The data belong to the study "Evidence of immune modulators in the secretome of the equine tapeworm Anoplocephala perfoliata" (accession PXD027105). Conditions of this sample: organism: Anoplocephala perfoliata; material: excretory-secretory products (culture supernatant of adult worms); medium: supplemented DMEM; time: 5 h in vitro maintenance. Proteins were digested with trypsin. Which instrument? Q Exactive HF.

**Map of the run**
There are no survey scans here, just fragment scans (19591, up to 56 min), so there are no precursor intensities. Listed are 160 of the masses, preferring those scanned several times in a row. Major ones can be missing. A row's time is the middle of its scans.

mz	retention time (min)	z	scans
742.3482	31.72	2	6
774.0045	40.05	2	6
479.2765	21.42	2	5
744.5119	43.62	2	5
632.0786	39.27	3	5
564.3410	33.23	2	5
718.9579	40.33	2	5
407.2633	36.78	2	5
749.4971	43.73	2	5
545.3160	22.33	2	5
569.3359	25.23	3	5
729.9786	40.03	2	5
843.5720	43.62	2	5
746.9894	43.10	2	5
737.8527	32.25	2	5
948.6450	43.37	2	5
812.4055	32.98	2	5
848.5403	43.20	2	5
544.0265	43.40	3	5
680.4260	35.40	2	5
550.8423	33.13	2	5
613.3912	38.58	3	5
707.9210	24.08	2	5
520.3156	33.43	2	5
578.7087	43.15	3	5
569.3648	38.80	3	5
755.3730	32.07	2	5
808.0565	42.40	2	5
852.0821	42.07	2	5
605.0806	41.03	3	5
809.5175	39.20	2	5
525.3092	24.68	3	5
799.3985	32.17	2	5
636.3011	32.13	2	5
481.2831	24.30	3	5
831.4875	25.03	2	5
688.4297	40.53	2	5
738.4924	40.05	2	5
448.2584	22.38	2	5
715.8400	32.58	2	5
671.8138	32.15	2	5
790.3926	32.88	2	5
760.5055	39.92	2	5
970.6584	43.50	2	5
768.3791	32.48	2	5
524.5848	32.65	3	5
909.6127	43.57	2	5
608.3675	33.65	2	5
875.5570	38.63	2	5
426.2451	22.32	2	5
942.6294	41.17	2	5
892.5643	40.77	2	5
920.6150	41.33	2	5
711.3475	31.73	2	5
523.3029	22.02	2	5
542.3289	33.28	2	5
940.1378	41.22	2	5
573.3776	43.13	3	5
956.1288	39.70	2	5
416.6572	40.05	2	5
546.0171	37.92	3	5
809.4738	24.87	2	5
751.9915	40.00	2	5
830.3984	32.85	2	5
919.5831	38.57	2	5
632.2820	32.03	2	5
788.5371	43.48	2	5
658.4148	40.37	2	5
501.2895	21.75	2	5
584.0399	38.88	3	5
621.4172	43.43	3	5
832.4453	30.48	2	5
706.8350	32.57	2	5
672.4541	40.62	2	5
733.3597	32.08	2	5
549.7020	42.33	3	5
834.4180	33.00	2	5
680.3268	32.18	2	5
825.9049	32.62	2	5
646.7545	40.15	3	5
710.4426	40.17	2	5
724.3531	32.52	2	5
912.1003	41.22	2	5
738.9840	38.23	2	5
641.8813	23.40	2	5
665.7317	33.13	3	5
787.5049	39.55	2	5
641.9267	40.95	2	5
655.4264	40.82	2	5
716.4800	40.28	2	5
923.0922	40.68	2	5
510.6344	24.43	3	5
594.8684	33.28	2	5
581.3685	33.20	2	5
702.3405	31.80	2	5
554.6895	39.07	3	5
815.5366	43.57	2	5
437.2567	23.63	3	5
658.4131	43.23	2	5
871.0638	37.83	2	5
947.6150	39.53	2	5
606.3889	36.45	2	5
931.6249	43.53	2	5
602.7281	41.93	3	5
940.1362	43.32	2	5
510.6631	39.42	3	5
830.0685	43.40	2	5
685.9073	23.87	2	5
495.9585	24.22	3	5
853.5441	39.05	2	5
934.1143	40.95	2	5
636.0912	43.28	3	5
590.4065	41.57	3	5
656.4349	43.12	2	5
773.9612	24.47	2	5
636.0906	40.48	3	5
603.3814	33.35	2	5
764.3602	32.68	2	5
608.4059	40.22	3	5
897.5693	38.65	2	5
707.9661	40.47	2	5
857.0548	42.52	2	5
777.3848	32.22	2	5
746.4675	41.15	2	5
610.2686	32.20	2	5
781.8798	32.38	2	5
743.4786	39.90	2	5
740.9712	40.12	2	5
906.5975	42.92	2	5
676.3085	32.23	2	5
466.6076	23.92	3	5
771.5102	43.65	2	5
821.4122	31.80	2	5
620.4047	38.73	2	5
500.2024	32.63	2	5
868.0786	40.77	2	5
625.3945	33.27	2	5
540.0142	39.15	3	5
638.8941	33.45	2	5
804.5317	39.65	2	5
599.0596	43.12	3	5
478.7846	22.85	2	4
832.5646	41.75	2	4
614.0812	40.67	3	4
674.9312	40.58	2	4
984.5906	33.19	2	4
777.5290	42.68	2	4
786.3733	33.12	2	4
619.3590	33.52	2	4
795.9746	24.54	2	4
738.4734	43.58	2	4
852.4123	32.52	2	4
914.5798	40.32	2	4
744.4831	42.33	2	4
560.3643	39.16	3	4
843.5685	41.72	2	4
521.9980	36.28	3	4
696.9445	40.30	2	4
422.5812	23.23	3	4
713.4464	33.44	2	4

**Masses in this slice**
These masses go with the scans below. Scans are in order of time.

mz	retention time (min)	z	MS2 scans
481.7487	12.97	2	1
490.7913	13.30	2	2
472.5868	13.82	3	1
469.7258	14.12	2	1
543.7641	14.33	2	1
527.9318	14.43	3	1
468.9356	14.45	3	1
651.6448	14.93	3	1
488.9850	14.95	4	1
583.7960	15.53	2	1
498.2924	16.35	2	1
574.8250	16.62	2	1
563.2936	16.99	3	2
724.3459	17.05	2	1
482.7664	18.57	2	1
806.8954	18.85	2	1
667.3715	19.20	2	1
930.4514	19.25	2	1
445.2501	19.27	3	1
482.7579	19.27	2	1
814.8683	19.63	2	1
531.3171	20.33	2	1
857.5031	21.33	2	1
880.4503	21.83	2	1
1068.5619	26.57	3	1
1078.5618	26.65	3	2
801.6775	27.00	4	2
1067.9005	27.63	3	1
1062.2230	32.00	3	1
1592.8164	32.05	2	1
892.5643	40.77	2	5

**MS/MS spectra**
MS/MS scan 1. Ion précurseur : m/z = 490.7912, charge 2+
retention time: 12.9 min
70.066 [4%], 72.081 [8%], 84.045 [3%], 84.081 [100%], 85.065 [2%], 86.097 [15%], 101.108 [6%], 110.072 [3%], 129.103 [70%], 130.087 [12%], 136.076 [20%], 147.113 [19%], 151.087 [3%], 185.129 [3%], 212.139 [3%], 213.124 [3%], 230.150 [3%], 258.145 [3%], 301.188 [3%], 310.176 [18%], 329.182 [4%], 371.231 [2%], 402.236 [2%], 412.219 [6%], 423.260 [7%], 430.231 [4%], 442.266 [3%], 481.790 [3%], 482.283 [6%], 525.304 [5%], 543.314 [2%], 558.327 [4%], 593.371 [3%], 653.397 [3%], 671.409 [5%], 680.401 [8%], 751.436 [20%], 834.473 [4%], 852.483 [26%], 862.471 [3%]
Possible identities:
* KTASGLLYK (confidence 0.99)
What each peak is: 84.081: imm K-NH3, 86.097: imm L/I, 101.108: a1, 129.103: y1-H2O, 130.087: y1-NH3, 136.076: imm Y, 147.113: y1, 212.139: b2-H2O, 213.124: b2-NH3, 230.150: b2, 258.145: internal-SGL, 301.188: b3, 310.176: y2, 329.182: internal-ASGL, 371.231: internal-SGLL, 423.260: y3, 481.790: p-H2O^2, 482.283: p-NH3^2, 558.327: b6, 593.371: y5, 653.397: b7-H2O, 671.409: b7, 680.401: y6, 751.436: y7, 834.473: b8, 852.483: y8

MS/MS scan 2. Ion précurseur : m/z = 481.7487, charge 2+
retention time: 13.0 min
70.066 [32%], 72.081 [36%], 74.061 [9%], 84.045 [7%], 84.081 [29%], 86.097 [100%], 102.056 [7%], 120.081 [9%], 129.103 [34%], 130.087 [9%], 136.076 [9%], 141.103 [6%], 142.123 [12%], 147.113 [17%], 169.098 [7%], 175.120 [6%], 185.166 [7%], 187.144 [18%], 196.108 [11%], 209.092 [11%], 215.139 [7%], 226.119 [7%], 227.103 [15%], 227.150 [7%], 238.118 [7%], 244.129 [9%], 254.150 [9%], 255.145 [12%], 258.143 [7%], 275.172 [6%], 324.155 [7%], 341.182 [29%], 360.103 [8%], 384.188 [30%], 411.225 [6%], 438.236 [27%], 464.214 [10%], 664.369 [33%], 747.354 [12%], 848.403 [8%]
Possible identities:
* LTDEDLQK with an M+1 precursor (confidence 0.80)
What each peak is: 74.061: imm T, 84.045: imm E-H2O, 84.081: imm K-NH3, 86.097: imm L/I, 102.056: imm E, 129.103: y1-H2O, 130.087: y1-NH3, 147.113: y1, 187.144: a2, 215.139: b2, 258.143: y2-NH3, 275.172: y2, 360.103: internal-DED, 747.354: y6, 848.403: y7

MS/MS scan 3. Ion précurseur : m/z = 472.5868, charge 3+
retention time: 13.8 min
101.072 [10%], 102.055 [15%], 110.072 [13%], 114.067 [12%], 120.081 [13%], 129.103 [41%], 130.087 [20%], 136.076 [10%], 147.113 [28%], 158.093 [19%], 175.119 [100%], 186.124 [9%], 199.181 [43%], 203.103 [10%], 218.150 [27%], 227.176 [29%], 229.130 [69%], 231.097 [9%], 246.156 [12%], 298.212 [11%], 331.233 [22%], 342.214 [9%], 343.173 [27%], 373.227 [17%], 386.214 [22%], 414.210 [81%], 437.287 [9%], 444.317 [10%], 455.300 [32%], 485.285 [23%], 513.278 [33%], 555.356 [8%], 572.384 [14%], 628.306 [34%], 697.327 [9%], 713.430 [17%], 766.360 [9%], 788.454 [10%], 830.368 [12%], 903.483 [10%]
Possible identities:
* RGEAVDSEQIIAK (confidence 0.99)
What each peak is: 101.072: imm Q, 102.055: imm E, 129.103: y1-H2O, 130.087: y1-NH3, 147.113: y1, 199.181: internal-II-CO, 218.150: y2, 227.176: internal-II, 298.212: internal-IIA, 331.233: y3, 342.214: y6-H2O^2, 343.173: b3, 386.214: y7-NH3^2, 414.210: b4, 444.317: y4, 485.285: a5, 513.278: b5, 555.356: y5-NH3, 572.384: y5, 628.306: b6, 697.327: b7-H2O, 788.454: y7, 903.483: y8

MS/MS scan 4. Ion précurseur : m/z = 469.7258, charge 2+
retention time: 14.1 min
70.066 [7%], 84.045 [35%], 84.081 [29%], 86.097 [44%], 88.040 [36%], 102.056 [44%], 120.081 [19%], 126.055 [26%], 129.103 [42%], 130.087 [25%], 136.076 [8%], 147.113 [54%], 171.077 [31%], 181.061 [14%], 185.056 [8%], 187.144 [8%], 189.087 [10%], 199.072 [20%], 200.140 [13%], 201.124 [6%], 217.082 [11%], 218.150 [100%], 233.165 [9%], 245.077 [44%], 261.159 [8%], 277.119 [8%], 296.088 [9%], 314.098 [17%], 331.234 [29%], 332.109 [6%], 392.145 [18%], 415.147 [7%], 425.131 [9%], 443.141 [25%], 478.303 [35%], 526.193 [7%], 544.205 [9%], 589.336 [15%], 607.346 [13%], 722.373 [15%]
Possible identities:
* ESDEFIAK (confidence 0.99)
What each peak is: 84.045: imm E-H2O, 84.081: imm K-NH3, 86.097: imm L/I, 88.040: imm D, 102.056: a1, 120.081: imm F, 129.103: y1-H2O, 130.087: y1-NH3, 147.113: y1, 189.087: a2, 199.072: b2-H2O, 200.140: y2-H2O, 201.124: y2-NH3, 217.082: b2, 218.150: y2, 233.165: internal-FI-CO, 245.077: internal-DE, 261.159: internal-FI, 277.119: internal-EF, 314.098: b3-H2O, 331.234: y3, 332.109: b3, 392.145: internal-DEF, 443.141: b4-H2O, 478.303: y4, 589.336: y5-H2O, 607.346: y5, 722.373: y6

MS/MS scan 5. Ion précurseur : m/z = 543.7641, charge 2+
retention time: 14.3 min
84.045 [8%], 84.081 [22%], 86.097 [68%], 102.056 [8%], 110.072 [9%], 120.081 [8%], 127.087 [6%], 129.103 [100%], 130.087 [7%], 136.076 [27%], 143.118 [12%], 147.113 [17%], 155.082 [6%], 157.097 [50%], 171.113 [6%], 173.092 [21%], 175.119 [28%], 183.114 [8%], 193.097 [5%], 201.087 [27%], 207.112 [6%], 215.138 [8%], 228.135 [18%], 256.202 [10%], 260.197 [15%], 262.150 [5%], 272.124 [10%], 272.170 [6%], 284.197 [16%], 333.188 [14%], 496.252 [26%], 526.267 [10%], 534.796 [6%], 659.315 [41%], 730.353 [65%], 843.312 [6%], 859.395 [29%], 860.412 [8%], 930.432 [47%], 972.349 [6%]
Possible identities:
* GVAEAYYASR (confidence 0.99)
What each peak is: 84.045: imm E-H2O, 102.056: imm E, 129.103: a2, 136.076: imm Y, 143.118: internal-VA-CO, 157.097: b2, 171.113: internal-VA, 173.092: internal-AE-CO, 175.119: y1, 201.087: internal-AE, 228.135: b3, 262.150: y2, 272.124: internal-AEA, 333.188: y3, 496.252: y4, 659.315: y5, 730.353: y6, 859.395: y7, 930.432: y8

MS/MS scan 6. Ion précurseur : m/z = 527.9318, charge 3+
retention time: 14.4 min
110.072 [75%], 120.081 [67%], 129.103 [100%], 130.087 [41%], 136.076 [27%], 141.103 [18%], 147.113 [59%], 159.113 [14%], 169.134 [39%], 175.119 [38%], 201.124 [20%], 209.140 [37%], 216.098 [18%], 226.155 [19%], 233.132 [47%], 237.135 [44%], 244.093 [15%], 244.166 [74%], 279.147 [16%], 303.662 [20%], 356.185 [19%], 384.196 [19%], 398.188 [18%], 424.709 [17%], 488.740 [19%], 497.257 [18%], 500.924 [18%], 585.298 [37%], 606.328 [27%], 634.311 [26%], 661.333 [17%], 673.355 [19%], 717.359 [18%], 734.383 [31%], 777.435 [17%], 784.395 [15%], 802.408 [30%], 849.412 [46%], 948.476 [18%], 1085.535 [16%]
Possible identities:
* M(+15.99)LHVHVDQFNTPK (confidence 0.99)
What each peak is: 110.072: imm H, 120.081: imm F, 129.103: y1-H2O, 130.087: y1-NH3, 147.113: y1, 209.140: internal-HV-CO, 216.098: internal-NT, 226.155: y2-H2O, 233.132: a2, 237.135: internal-HV, 244.093: internal-DQ, 244.166: y2, 303.662: y5^2, 398.188: b3, 424.709: b7^2, 488.740: b8^2, 497.257: b4, 606.328: y5, 634.311: b5, 661.333: y11^2, 717.359: y6-NH3, 734.383: y6, 849.412: y7, 948.476: y8, 1085.535: y9

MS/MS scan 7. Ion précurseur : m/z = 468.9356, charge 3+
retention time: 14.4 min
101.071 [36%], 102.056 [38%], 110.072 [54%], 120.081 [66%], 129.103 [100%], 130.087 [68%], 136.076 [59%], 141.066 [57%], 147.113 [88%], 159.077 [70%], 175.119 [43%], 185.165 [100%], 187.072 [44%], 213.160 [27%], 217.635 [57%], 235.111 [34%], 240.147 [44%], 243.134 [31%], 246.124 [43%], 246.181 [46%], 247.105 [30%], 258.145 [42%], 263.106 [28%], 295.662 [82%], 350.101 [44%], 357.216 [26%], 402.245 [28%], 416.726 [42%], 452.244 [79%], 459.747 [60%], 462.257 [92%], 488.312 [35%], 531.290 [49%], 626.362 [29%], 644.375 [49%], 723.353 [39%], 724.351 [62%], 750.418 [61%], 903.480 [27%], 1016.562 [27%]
Possible identities:
* ARPHQLEAIIEK (confidence 0.50)
* ARPHQLEALIEK (confidence 0.50)
What each peak is (best match): 101.071: imm Q, 102.056: imm E, 110.072: imm H, 129.103: y1-H2O, 130.087: y1-NH3, 147.113: y1, 258.145: y2-H2O, 295.662: b5^2, 416.726: b7^2, 452.244: b8^2, 462.257: b4, 903.480: b8, 1016.562: b9

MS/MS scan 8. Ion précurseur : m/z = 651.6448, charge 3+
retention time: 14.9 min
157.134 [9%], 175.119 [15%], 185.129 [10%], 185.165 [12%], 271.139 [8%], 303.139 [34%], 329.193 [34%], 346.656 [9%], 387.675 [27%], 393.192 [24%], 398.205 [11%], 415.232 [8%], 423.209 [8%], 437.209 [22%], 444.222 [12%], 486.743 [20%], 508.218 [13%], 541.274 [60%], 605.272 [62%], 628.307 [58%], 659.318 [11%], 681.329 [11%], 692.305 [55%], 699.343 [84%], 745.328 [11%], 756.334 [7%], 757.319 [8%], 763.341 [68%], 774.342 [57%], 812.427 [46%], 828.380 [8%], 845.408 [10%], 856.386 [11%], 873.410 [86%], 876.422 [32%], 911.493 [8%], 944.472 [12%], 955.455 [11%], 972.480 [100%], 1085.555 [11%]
Possible identities: none found

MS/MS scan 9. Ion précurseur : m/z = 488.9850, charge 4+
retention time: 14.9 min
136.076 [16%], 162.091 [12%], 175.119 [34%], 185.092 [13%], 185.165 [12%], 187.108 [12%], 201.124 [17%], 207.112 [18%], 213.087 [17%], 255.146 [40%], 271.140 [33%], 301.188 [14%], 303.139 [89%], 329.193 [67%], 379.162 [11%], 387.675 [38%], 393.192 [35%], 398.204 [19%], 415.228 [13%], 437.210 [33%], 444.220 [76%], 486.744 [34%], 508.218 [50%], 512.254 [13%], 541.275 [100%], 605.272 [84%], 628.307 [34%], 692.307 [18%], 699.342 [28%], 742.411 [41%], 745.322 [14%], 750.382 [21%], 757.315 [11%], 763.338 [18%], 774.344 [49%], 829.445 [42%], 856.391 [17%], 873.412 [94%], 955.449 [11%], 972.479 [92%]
Possible identities: no peptide assigned

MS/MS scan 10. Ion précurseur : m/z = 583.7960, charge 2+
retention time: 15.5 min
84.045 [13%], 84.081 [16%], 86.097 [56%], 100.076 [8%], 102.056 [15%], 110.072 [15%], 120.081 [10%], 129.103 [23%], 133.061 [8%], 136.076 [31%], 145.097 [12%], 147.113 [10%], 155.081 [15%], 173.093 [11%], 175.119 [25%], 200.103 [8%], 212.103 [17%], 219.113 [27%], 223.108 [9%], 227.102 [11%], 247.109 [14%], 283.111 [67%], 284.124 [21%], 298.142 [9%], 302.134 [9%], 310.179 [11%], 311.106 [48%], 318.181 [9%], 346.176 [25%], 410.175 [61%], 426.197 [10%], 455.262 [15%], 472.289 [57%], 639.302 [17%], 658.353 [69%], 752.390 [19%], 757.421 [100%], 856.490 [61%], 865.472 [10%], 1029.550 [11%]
Possible identities:
* M(+15.99)YVVGEPSIR (confidence 0.99)
What each peak is: 84.045: imm E-H2O, 86.097: imm L/I, 102.056: imm E, 136.076: imm Y, 175.119: y1, 227.102: internal-EP, 247.109: b2-CH4SO, 283.111: a2, 284.124: internal-GEP, 311.106: b2, 346.176: b3-CH4SO, 410.175: b3, 455.262: y4-NH3, 472.289: y4, 658.353: y6, 757.421: y7, 856.490: y8

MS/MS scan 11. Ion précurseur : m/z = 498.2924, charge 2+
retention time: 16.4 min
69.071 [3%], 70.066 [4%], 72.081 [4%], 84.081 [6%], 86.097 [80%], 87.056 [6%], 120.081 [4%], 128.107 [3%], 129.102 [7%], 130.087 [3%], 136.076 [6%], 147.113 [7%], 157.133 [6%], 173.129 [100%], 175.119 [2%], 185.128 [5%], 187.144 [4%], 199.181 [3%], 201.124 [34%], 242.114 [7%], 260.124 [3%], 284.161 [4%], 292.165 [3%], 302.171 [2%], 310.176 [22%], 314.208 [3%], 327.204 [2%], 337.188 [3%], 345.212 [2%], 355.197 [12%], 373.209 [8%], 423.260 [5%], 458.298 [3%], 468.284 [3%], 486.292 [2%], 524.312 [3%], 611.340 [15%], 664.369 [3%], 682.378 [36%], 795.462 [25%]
Possible identities:
* SLIASTIYK (confidence 0.99)
What each peak is: 84.081: imm K-NH3, 86.097: imm L/I, 129.102: y1-H2O, 130.087: y1-NH3, 136.076: imm Y, 147.113: y1, 157.133: internal-IA-CO, 173.129: a2, 185.128: internal-IA, 201.124: b2, 242.114: internal-AST-H2O, 260.124: internal-AST, 284.161: internal-STI-H2O, 292.165: y2-H2O, 302.171: internal-STI, 310.176: y2, 314.208: b3, 373.209: internal-IAST, 423.260: y3, 524.312: y4, 611.340: y5, 664.369: y6-H2O, 682.378: y6, 795.462: y7

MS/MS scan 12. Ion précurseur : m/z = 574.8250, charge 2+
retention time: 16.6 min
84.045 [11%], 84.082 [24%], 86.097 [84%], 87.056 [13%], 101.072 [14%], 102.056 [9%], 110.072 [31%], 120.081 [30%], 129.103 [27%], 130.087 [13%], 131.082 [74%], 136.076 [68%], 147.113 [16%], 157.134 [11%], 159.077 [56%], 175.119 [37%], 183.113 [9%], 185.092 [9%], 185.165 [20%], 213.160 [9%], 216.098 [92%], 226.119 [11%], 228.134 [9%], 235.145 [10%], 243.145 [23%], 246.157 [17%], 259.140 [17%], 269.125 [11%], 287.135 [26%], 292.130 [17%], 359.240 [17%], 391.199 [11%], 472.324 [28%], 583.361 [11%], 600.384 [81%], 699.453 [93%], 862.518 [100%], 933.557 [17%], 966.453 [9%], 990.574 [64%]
Possible identities:
* SAGAYVQIIAR (confidence 0.99)
What each peak is: 84.045: imm Q-NH3, 86.097: imm L/I, 101.072: imm Q, 131.082: a2, 136.076: imm Y, 159.077: b2, 175.119: y1, 216.098: b3, 228.134: internal-VQ, 246.157: y2, 259.140: a4, 269.125: b4-H2O, 287.135: b4, 292.130: internal-GAY, 359.240: y3, 391.199: internal-YVQ, 472.324: y4, 583.361: y5-NH3, 600.384: y5, 699.453: y6, 862.518: y7, 933.557: y8, 990.574: y9

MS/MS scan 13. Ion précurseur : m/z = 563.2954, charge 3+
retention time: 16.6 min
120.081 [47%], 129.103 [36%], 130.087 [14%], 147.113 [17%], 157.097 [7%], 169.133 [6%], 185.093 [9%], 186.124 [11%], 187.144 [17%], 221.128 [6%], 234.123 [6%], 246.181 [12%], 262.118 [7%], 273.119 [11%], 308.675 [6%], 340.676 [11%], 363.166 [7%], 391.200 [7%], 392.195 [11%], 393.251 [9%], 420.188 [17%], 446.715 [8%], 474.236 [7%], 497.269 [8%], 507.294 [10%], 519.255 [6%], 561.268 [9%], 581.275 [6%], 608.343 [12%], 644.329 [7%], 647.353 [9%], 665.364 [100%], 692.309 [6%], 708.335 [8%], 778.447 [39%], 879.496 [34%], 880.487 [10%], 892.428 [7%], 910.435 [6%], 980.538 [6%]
Possible identities:
* VGKEM(+15.99)FTTLGTNFVK (confidence 0.99)
What each peak is: 120.081: imm F, 129.103: a2, 130.087: y1-NH3, 147.113: y1, 157.097: b2, 186.124: internal-GK, 234.123: internal-NF-CO, 246.181: y2, 262.118: internal-NF, 273.119: internal-GTN, 363.166: internal-TNF, 393.251: y3, 420.188: internal-GTNF, 446.715: b8-H2O^2, 497.269: b5-CH4SO, 507.294: y4, 561.268: b5, 608.343: y5, 647.353: y6-H2O, 665.364: y6, 708.335: b6, 778.447: y7, 879.496: y8, 892.428: b8-H2O, 910.435: b8, 980.538: y9

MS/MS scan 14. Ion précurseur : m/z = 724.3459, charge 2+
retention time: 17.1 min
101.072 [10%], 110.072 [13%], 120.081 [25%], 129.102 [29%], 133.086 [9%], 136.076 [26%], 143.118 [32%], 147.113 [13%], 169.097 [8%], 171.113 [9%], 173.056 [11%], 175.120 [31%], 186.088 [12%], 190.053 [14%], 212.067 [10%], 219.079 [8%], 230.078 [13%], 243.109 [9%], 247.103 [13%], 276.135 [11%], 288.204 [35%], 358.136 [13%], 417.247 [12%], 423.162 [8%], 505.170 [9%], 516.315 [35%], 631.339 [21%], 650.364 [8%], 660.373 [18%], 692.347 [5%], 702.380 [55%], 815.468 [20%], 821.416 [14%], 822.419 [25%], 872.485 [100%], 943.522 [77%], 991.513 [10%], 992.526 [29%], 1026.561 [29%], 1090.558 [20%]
Possible identities:
* DGGQM(+15.99)AGLADVEIR (confidence 0.50)
* DGGQM(+15.99)AGIADVEIR (confidence 0.50)
What each peak is (best match): 101.072: imm Q, 143.118: internal-GL-CO, 171.113: internal-GL, 173.056: b2, 175.120: y1, 186.088: internal-GQ, 212.067: b3-H2O, 219.079: internal-M(+15.99)A, 230.078: b3, 243.109: internal-GGQ, 288.204: y2, 358.136: b4, 417.247: y3, 505.170: b5, 516.315: y4, 631.339: y5, 692.347: p-CH4SO^2, 702.380: y6, 815.468: y7, 872.485: y8, 943.522: y9, 1026.561: y10-CH4SO, 1090.558: y10

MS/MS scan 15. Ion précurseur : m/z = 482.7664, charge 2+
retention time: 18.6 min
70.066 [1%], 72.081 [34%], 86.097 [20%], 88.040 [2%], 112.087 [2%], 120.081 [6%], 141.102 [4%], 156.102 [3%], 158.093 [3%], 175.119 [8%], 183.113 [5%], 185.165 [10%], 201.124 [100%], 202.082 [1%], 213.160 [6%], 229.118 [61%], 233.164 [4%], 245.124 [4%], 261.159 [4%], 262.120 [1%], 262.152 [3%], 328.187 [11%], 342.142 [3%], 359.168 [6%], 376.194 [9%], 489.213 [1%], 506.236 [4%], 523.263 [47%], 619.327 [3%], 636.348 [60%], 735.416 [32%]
Possible identities:
* DLVLFNSR with an M+1 precursor (confidence 0.99)
What each peak is: 72.081: imm V, 86.097: imm L/I, 88.040: a1, 112.087: imm R-NH3, 120.081: imm F, 158.093: y1-NH3, 175.119: y1, 185.165: internal-LV-CO, 201.124: a2, 202.082: internal-NS, 213.160: internal-LV, 229.118: b2, 233.164: internal-LF-CO, 245.124: y2-NH3, 261.159: internal-LF, 262.120: internal-FN, 262.152: y2, 328.187: b3, 359.168: y3-NH3, 376.194: y3, 506.236: y4-NH3, 523.263: y4, 619.327: y5-NH3, 636.348: y5, 735.416: y6

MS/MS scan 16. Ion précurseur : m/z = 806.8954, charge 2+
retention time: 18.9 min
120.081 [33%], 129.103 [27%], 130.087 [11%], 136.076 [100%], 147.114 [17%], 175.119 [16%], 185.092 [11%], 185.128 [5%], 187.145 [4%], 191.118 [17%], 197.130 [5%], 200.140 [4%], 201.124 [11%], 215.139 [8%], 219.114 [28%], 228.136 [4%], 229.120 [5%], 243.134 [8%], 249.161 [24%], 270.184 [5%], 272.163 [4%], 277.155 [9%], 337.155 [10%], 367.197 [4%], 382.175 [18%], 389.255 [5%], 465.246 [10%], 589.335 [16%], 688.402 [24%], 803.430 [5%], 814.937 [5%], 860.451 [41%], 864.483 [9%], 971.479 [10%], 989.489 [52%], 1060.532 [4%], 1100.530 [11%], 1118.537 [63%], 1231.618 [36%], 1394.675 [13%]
Possible identities:
* FAYLEEGDVAEITR (confidence 0.99)
What each peak is: 120.081: imm F, 136.076: imm Y, 175.119: y1, 187.145: internal-IT-CO, 191.118: a2, 197.130: internal-IT-H2O, 215.139: internal-IT, 219.114: b2, 243.134: internal-LE, 249.161: internal-YL-CO, 277.155: internal-YL, 382.175: b3, 389.255: y3, 589.335: y5, 688.402: y6, 803.430: y7, 860.451: y8, 971.479: y9-H2O, 989.489: y9, 1100.530: y10-H2O, 1118.537: y10, 1231.618: y11, 1394.675: y12

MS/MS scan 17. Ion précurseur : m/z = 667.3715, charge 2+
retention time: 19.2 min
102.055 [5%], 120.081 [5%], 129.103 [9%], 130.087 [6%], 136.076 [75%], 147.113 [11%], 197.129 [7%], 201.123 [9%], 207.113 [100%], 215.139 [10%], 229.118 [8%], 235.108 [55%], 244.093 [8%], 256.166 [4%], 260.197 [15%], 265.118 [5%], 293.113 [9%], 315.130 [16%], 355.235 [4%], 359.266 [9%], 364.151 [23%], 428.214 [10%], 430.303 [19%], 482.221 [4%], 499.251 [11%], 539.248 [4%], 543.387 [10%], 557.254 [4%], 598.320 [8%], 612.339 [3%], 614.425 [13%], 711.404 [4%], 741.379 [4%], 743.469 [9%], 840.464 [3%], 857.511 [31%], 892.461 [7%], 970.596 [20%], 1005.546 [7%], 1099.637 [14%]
Possible identities:
* AYEINEAIAVLK (confidence 0.99)
What each peak is: 102.055: imm E, 129.103: y1-H2O, 130.087: y1-NH3, 136.076: imm Y, 147.113: y1, 207.113: a2, 235.108: b2, 244.093: internal-NE, 256.166: internal-AIA, 260.197: y2, 265.118: internal-YE-CO, 293.113: internal-YE, 315.130: internal-NEA, 355.235: internal-AIAV, 359.266: y3, 364.151: b3, 428.214: internal-INEA, 430.303: y4, 543.387: y5, 614.425: y6, 743.469: y7, 857.511: y8, 970.596: y9, 1099.637: y10

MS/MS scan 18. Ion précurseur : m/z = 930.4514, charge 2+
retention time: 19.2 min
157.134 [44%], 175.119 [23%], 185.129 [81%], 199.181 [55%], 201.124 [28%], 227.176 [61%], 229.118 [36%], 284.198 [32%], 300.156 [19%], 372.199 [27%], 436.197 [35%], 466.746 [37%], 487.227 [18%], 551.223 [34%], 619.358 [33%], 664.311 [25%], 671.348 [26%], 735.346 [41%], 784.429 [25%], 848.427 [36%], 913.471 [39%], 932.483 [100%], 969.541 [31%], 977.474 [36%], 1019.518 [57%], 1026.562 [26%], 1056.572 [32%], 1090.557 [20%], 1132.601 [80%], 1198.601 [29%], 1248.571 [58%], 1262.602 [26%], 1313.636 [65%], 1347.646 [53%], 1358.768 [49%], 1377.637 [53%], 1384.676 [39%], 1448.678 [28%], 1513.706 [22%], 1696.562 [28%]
Possible identities:
* ALVEANGDIELAIDNM(+15.99)R (confidence 0.90)
What each peak is: 157.134: a2, 175.119: y1, 185.129: b2, 284.198: b3, 300.156: internal-VEA, 372.199: y3-CH4SO, 436.197: y3, 487.227: y4-CH4SO, 551.223: y4, 664.311: y5, 671.348: y6-CH4SO, 735.346: y6, 784.429: y7-CH4SO, 848.427: y7, 913.471: y8-CH4SO, 977.474: y8, 1026.562: y9-CH4SO, 1090.557: y9, 1198.601: y11-CH4SO, 1262.602: y11

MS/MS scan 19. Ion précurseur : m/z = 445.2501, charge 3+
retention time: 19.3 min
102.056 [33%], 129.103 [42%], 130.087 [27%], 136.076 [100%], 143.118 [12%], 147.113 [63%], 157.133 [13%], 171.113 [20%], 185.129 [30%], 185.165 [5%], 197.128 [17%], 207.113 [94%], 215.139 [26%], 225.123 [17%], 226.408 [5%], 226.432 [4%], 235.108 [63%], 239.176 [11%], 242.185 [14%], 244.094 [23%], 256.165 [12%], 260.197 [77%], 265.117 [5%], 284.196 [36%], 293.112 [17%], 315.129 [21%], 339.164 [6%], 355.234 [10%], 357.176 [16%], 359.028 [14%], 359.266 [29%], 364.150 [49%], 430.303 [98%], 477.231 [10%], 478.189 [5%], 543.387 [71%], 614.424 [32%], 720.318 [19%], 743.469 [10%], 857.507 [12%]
The same neutral mass as scan 17, in a different charge state and at about the same time. Shared peaks include that scan's y1, y2, y3, y4, y5, y6, y7 and y8.
Possible identities:
* AYEINEAIAVLK (confidence 0.99)
What each peak is: 102.056: imm E, 129.103: y1-H2O, 130.087: y1-NH3, 136.076: imm Y, 143.118: internal-AV-CO, 147.113: y1, 157.133: internal-AI-CO, 171.113: internal-AV, 185.129: internal-AI, 207.113: a2, 235.108: b2, 242.185: y2-H2O, 244.094: internal-NE, 256.165: internal-AIA, 260.197: y2, 265.117: internal-YE-CO, 284.196: internal-IAV, 293.112: internal-YE, 315.129: internal-NEA, 339.164: internal-EIN-H2O, 355.234: internal-AIAV, 357.176: internal-EIN, 359.266: y3, 364.150: b3, 430.303: y4, 477.231: b4, 543.387: y5, 614.424: y6, 720.318: b6, 743.469: y7, 857.507: y8

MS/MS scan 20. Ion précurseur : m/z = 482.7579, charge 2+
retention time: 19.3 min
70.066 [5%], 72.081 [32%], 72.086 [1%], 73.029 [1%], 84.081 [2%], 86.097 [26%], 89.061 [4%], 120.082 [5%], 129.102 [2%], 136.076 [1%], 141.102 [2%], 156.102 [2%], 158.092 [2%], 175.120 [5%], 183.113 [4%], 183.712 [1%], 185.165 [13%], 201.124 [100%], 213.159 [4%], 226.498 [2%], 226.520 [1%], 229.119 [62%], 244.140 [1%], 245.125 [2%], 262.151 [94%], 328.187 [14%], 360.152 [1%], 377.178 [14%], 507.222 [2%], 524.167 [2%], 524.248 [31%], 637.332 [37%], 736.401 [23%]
Possible identities:
* DLVLFN(+0.98)SR (confidence 0.99)
What each peak is: 72.081: imm V, 86.097: imm L/I, 120.082: imm F, 158.092: y1-NH3, 175.120: y1, 185.165: internal-LV-CO, 201.124: a2, 213.159: internal-LV, 229.119: b2, 244.140: y2-H2O, 245.125: y2-NH3, 262.151: y2, 328.187: b3, 360.152: y3-NH3, 377.178: y3, 507.222: y4-NH3, 524.248: y4, 637.332: y5, 736.401: y6

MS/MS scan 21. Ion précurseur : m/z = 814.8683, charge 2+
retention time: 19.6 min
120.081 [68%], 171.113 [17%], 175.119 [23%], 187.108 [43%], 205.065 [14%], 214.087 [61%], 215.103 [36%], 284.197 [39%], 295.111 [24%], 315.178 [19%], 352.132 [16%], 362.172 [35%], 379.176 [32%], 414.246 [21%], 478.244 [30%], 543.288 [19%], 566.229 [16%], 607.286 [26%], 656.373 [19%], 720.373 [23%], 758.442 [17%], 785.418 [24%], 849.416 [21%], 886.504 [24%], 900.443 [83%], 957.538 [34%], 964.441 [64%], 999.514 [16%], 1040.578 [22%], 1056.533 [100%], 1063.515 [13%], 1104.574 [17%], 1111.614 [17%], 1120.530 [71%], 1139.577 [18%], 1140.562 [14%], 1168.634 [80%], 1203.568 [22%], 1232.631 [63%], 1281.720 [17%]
Possible identities:
* DVFM(+15.99)GVDELEVGM(+15.99)R (confidence 0.99)
What each peak is: 120.081: imm F, 175.119: y1, 187.108: a2, 215.103: b2, 315.178: y3-CH4SO, 352.132: internal-FM(+15.99)G, 362.172: b3, 379.176: y3, 414.246: y4-CH4SO, 478.244: y4, 543.288: y5-CH4SO, 566.229: b5, 607.286: y5, 656.373: y6-CH4SO, 720.373: y6, 785.418: y7-CH4SO, 849.416: y7, 900.443: y8-CH4SO, 964.441: y8, 999.514: y9-CH4SO, 1056.533: y10-CH4SO, 1063.515: y9, 1120.530: y10, 1203.568: y11-CH4SO

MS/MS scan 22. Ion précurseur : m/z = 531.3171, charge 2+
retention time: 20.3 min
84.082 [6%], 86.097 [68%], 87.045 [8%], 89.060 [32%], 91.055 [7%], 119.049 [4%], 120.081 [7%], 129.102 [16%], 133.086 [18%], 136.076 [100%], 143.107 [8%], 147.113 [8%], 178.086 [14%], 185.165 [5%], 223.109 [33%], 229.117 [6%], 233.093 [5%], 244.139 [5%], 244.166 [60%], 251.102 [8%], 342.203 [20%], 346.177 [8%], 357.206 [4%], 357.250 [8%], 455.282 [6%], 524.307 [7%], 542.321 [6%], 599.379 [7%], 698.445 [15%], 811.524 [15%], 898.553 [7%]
Possible identities:
* YSLVELLPK (confidence 0.99)
What each peak is: 84.082: imm K-NH3, 86.097: imm L/I, 129.102: y1-H2O, 136.076: imm Y, 147.113: y1, 223.109: a2, 229.117: internal-VE, 233.093: b2-H2O, 244.166: y2, 251.102: b2, 342.203: internal-LVE, 346.177: b3-H2O, 357.250: y3, 599.379: y5, 698.445: y6, 811.524: y7, 898.553: y8

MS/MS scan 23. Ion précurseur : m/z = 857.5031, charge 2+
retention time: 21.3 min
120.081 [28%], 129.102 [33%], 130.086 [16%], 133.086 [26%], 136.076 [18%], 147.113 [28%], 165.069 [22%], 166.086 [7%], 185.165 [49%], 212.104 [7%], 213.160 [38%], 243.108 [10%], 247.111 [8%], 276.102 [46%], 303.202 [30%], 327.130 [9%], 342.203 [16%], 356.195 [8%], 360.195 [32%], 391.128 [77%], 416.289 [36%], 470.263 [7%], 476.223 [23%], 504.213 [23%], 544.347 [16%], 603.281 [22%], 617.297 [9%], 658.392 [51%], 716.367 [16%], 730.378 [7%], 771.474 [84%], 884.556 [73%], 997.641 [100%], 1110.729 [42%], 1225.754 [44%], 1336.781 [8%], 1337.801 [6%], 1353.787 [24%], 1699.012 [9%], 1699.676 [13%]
Possible identities:
* LVM(+15.99)QDILLLNQLGVK with an M+1 precursor (confidence 0.99)
What each peak is: 129.102: y1-H2O, 130.086: y1-NH3, 147.113: y1, 185.165: a2, 213.160: b2, 243.108: internal-NQ, 247.111: internal-VM(+15.99), 276.102: internal-M(+15.99)Q, 303.202: y3, 342.203: internal-DIL, 356.195: internal-LNQ, 360.195: b3, 391.128: internal-M(+15.99)QD, 416.289: y4, 470.263: internal-QDIL, 504.213: internal-M(+15.99)QDI, 544.347: y5, 603.281: b5, 658.392: y6, 716.367: b6, 771.474: y7, 884.556: y8, 997.641: y9, 1110.729: y10, 1225.754: y11, 1336.781: y12-NH3

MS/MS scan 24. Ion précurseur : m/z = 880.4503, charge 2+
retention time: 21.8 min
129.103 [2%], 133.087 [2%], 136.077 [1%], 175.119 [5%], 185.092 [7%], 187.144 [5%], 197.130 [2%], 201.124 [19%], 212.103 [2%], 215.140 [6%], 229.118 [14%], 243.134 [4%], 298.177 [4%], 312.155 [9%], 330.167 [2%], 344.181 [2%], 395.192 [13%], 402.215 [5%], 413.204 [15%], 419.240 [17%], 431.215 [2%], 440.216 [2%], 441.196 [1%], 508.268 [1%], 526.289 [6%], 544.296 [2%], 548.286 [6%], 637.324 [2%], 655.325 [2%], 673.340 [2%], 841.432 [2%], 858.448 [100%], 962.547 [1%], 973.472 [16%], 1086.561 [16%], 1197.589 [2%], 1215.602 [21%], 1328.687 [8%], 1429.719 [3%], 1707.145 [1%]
Possible identities:
* DLTTLELDPNVEPFR with an M+1 precursor (confidence 0.99)
What each peak is: 175.119: y1, 187.144: internal-LT-CO, 197.130: internal-LT-H2O, 201.124: a2, 212.103: internal-PN, 215.140: internal-LT, 229.118: b2, 243.134: internal-LE, 312.155: b3-H2O, 330.167: b3, 344.181: internal-TLE, 402.215: y3-NH3, 413.204: b4-H2O, 419.240: y3, 431.215: b4, 440.216: internal-LDPN, 526.289: b5-H2O, 544.296: b5, 548.286: y4, 655.325: b6-H2O, 673.340: b6, 858.448: y7, 973.472: y8, 1086.561: y9, 1197.589: y10-H2O, 1215.602: y10, 1328.687: y11, 1429.719: y12

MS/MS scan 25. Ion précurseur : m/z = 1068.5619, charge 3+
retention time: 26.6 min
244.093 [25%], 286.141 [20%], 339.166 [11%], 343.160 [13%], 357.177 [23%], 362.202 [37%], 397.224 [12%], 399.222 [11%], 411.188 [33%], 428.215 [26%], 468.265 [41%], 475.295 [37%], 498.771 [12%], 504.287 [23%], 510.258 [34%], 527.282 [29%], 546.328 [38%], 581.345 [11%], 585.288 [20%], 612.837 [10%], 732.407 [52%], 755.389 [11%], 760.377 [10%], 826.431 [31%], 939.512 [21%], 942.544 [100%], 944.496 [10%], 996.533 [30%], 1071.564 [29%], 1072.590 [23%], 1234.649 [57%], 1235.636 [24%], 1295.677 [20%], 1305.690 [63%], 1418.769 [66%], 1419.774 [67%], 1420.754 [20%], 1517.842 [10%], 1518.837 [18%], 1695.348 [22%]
Possible identities:
* QIDAVIDALGVEAFN(+0.98)GAVIAYEPIWAIGTGK with an M+1 precursor (confidence 0.80)
* QIDAVIDALGVEAFNGAVIAYEPIWAIGTGK with an M+2 precursor (confidence 0.10)
What each peak is (best match): 244.093: internal-N(+0.98)GA, 286.141: internal-DAV, 339.166: b3-H2O, 343.160: internal-N(+0.98)GAV, 357.177: b3, 362.202: y4, 397.224: internal-PIW, 399.222: internal-IDAV, 411.188: b4-NH3, 428.215: b4, 468.265: internal-PIWA, 475.295: y5, 510.258: b5-NH3, 527.282: b5, 546.328: y6, 581.345: internal-PIWAI, 732.407: y7, 755.389: b7, 826.431: b8, 939.512: b9, 942.544: y9, 996.533: b10, 1071.564: y10, 1234.649: y11, 1295.677: b13, 1305.690: y12, 1418.769: y13, 1419.774: y13 M+1, 1517.842: y14, 1518.837: y14 M+1

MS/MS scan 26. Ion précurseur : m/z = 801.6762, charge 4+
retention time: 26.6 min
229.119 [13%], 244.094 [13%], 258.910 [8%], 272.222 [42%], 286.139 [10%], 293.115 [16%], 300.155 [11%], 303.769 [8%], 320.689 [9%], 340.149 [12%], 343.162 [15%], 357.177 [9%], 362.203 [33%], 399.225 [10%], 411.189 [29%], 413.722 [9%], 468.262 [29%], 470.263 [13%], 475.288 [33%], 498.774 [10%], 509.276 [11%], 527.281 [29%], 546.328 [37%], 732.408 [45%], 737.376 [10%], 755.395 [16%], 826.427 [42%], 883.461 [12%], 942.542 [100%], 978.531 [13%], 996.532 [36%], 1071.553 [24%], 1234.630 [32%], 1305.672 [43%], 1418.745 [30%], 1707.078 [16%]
Possible identities:
* QIDAVIDALGVEAFNGAVIAYEPIWAIGTGK with an M+2 precursor (confidence 0.70)
* QIDAVIDALGVEAFN(+0.98)GAVIAYEPIWAIGTGK with an M+1 precursor (confidence 0.20)
What each peak is (best match): 229.119: internal-ID, 286.139: internal-DAV, 293.115: internal-YE, 300.155: internal-IDA, 340.149: b3-NH3, 357.177: b3, 362.203: y4, 399.225: internal-IDAV, 411.189: b4-NH3, 468.262: internal-PIWA, 475.288: y5, 509.276: b5-H2O, 527.281: b5, 546.328: y6, 732.408: y7, 737.376: b7-H2O, 755.395: b7, 826.427: b8, 942.542: y9, 978.531: b10-H2O, 996.532: b10, 1234.630: y11, 1305.672: y12, 1418.745: y13

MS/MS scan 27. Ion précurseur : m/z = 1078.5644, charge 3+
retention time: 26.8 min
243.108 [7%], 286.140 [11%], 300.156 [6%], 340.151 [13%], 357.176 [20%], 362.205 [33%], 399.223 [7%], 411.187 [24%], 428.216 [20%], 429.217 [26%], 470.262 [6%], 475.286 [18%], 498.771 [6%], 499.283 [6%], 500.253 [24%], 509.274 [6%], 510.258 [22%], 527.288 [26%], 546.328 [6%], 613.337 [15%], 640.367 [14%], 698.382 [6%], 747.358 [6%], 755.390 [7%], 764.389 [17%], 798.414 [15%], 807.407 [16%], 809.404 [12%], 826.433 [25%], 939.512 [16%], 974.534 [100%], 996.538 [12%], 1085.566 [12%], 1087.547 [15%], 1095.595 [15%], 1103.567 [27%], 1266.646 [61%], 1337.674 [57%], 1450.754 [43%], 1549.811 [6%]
Possible identities:
* QIDAVIDALGVEAFNGAVIAYEPIW(+31.99)AIGTGK (confidence 0.90)
What each peak is: 243.108: internal-NGA, 286.140: internal-DAV, 300.156: internal-IDA, 340.151: b3-NH3, 357.176: b3, 362.205: y4, 399.223: internal-IDAV, 411.187: b4-NH3, 428.216: b4, 429.217: internal-PIW(+31.99), 475.286: y5, 500.253: internal-PIW(+31.99)A, 509.274: b5-H2O, 510.258: b5-NH3, 527.288: b5, 546.328: y6, 613.337: internal-PIW(+31.99)AI, 640.367: b6, 747.358: y7-NH3, 755.390: b7, 764.389: y7, 809.404: b8-NH3, 826.433: b8, 939.512: b9, 974.534: y9, 996.538: b10, 1085.566: y10-H2O, 1095.595: b11, 1103.567: y10, 1266.646: y11, 1337.674: y12, 1450.754: y13, 1549.811: y14

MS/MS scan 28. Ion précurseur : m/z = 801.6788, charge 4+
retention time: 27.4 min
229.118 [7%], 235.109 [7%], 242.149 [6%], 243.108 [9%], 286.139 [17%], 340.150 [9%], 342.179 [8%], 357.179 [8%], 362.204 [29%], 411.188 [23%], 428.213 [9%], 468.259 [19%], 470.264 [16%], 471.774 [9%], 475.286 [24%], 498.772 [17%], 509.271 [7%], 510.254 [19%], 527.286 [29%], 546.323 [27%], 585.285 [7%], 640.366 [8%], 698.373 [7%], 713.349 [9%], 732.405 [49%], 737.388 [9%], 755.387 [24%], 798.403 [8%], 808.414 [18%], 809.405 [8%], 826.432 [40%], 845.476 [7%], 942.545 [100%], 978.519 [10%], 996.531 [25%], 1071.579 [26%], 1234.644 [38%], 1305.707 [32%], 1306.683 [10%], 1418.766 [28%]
Possible identities:
* QIDAVIDALGVEAFNGAVIAYEPIWAIGTGK with an M+2 precursor (confidence 0.90)
* QIDAVIDALGVEAFN(+0.98)GAVIAYEPIWAIGTGK with an M+1 precursor (confidence 0.10)
What each peak is (best match): 229.118: internal-ID, 235.109: internal-AY, 242.149: b2, 243.108: internal-NGA, 286.139: internal-DAV, 340.150: b3-NH3, 342.179: internal-NGAV, 357.179: b3, 362.204: y4, 411.188: b4-NH3, 428.213: b4, 468.259: internal-PIWA, 471.774: y9^2, 475.286: y5, 509.271: b5-H2O, 510.254: b5-NH3, 527.286: b5, 546.323: y6, 640.366: b6, 732.405: y7, 737.388: b7-H2O, 755.387: b7, 808.414: b8-H2O, 809.405: b8-NH3, 826.432: b8, 845.476: y8, 942.545: y9, 978.519: b10-H2O, 996.531: b10, 1071.579: y10, 1234.644: y11, 1305.707: y12, 1418.766: y13

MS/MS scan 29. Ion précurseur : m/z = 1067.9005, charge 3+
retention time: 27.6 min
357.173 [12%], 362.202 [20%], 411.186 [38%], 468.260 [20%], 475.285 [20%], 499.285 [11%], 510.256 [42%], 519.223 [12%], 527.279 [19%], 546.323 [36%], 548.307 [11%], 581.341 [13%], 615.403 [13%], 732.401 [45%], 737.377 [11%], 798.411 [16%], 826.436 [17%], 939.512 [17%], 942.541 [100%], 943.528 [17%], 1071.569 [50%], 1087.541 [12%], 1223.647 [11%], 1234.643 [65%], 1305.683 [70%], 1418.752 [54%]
Against scan 27, the neutral mass is about 31.99 Da lighter. The peaks in common include scan 27's b3, b5, b8, b9, y4, y5 and y6. Shifted by that mass: scan 27's y7 to 732.401, y9 to 942.541, y10 to 1071.569, y11 to 1234.643, y12 to 1305.683.
Possible identities:
* QIDAVIDALGVEAFNGAVIAYEPIWAIGTGK (confidence 0.90)
What each peak is: 357.173: b3, 362.202: y4, 411.186: b4-NH3, 468.260: internal-PIWA, 475.285: y5, 499.285: a5, 510.256: b5-NH3, 527.279: b5, 546.323: y6, 581.341: internal-PIWAI, 732.401: y7, 737.377: b7-H2O, 826.436: b8, 939.512: b9, 942.541: y9, 1071.569: y10, 1234.643: y11, 1305.683: y12, 1418.752: y13

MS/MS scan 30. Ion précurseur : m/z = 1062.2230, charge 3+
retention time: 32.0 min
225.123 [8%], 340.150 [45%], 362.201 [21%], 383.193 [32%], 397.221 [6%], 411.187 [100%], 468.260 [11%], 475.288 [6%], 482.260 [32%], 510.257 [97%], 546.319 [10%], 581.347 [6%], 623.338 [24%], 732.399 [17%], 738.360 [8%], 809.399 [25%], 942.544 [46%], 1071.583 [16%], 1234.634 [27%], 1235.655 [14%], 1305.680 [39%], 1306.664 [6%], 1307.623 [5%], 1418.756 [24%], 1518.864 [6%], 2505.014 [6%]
Against scan 29, the neutral mass is about 17.03 Da lighter. Shared peaks include that scan's y5, y6, y7, y9, y10, y11, y12 and y13. Shifted by that mass: scan 29's b3 to 340.150, b5 to 510.257, b8 to 809.399.
Possible identities:
* (-17.03)-QIDAVIDALGVEAFNGAVIAYEPIWAIGTGK (confidence 0.99)
What each peak is: 225.123: b2, 340.150: b3, 362.201: y4, 383.193: a4, 397.221: internal-PIW, 411.187: b4, 468.260: internal-PIWA, 475.288: y5, 482.260: a5, 510.257: b5, 546.319: y6, 581.347: internal-PIWAI, 623.338: b6, 732.399: y7, 738.360: b7, 809.399: b8, 942.544: y9, 1071.583: y10, 1234.634: y11, 1305.680: y12, 1418.756: y13

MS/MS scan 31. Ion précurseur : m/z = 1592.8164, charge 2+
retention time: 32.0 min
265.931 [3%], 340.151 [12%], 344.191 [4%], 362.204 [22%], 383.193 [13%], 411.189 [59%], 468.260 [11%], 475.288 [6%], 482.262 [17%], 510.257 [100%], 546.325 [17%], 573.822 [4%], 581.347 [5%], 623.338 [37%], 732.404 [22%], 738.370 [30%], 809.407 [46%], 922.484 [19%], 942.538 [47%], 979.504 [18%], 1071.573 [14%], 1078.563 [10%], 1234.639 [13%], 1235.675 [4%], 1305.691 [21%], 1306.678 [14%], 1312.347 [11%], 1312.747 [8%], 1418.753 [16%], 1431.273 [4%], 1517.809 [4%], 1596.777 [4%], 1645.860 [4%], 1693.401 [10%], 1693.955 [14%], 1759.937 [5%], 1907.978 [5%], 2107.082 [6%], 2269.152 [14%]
Same neutral mass as scan 30, at another charge and at about the same time. The peaks in common include that scan's y5, y6, y7, y9, y10, y11, y12 and y13.
Possible identities:
* (-17.03)-QIDAVIDALGVEAFNGAVIAYEPIWAIGTGK (confidence 0.90)
What each peak is: 340.151: b3, 344.191: y4-H2O, 362.204: y4, 383.193: a4, 411.189: b4, 468.260: internal-PIWA, 475.288: y5, 482.262: a5, 510.257: b5, 546.325: y6, 581.347: internal-PIWAI, 623.338: b6, 732.404: y7, 738.370: b7, 809.407: b8, 922.484: b9, 942.538: y9, 979.504: b10, 1071.573: y10, 1078.563: b11, 1234.639: y11, 1305.691: y12, 1418.753: y13, 1517.809: y14, 1596.777: b16, 1759.937: y17, 2107.082: y20

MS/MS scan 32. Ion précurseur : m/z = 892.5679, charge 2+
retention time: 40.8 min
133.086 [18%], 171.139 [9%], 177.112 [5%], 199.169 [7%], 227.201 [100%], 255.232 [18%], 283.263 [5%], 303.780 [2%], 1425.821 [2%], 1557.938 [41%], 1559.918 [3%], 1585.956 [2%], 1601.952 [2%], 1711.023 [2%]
Possible identities: no reliable match

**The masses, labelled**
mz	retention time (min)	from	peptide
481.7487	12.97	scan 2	LTDEDLQK with an M+1 precursor (uncertain)
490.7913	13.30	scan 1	KTASGLLYK
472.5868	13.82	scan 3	RGEAVDSEQIIAK
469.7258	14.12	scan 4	ESDEFIAK
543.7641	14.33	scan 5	GVAEAYYASR
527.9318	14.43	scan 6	M(+15.99)LHVHVDQFNTPK
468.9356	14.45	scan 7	ARPHQLEAIIEK (I or L uncertain)
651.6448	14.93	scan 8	unassigned
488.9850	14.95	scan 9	unassigned
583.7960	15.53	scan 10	M(+15.99)YVVGEPSIR
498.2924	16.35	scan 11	SLIASTIYK
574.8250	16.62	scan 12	SAGAYVQIIAR
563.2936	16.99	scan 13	VGKEM(+15.99)FTTLGTNFVK
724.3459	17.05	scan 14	DGGQM(+15.99)AGLADVEIR (I or L uncertain)
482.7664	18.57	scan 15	DLVLFNSR with an M+1 precursor
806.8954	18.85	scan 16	FAYLEEGDVAEITR
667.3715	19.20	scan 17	AYEINEAIAVLK
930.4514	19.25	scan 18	ALVEANGDIELAIDNM(+15.99)R
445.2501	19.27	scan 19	AYEINEAIAVLK
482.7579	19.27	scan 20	DLVLFN(+0.98)SR
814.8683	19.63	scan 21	DVFM(+15.99)GVDELEVGM(+15.99)R
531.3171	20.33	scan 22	YSLVELLPK
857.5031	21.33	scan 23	LVM(+15.99)QDILLLNQLGVK with an M+1 precursor
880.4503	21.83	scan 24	DLTTLELDPNVEPFR with an M+1 precursor
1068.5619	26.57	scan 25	QIDAVIDALGVEAFN(+0.98)GAVIAYEPIWAIGTGK with an M+1 precursor (uncertain)
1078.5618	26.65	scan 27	QIDAVIDALGVEAFNGAVIAYEPIW(+31.99)AIGTGK
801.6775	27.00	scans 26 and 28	QIDAVIDALGVEAFNGAVIAYEPIWAIGTGK with an M+2 precursor
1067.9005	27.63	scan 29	QIDAVIDALGVEAFNGAVIAYEPIWAIGTGK
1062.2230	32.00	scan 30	(-17.03)-QIDAVIDALGVEAFNGAVIAYEPIWAIGTGK
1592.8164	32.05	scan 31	(-17.03)-QIDAVIDALGVEAFNGAVIAYEPIWAIGTGK
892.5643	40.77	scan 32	unassigned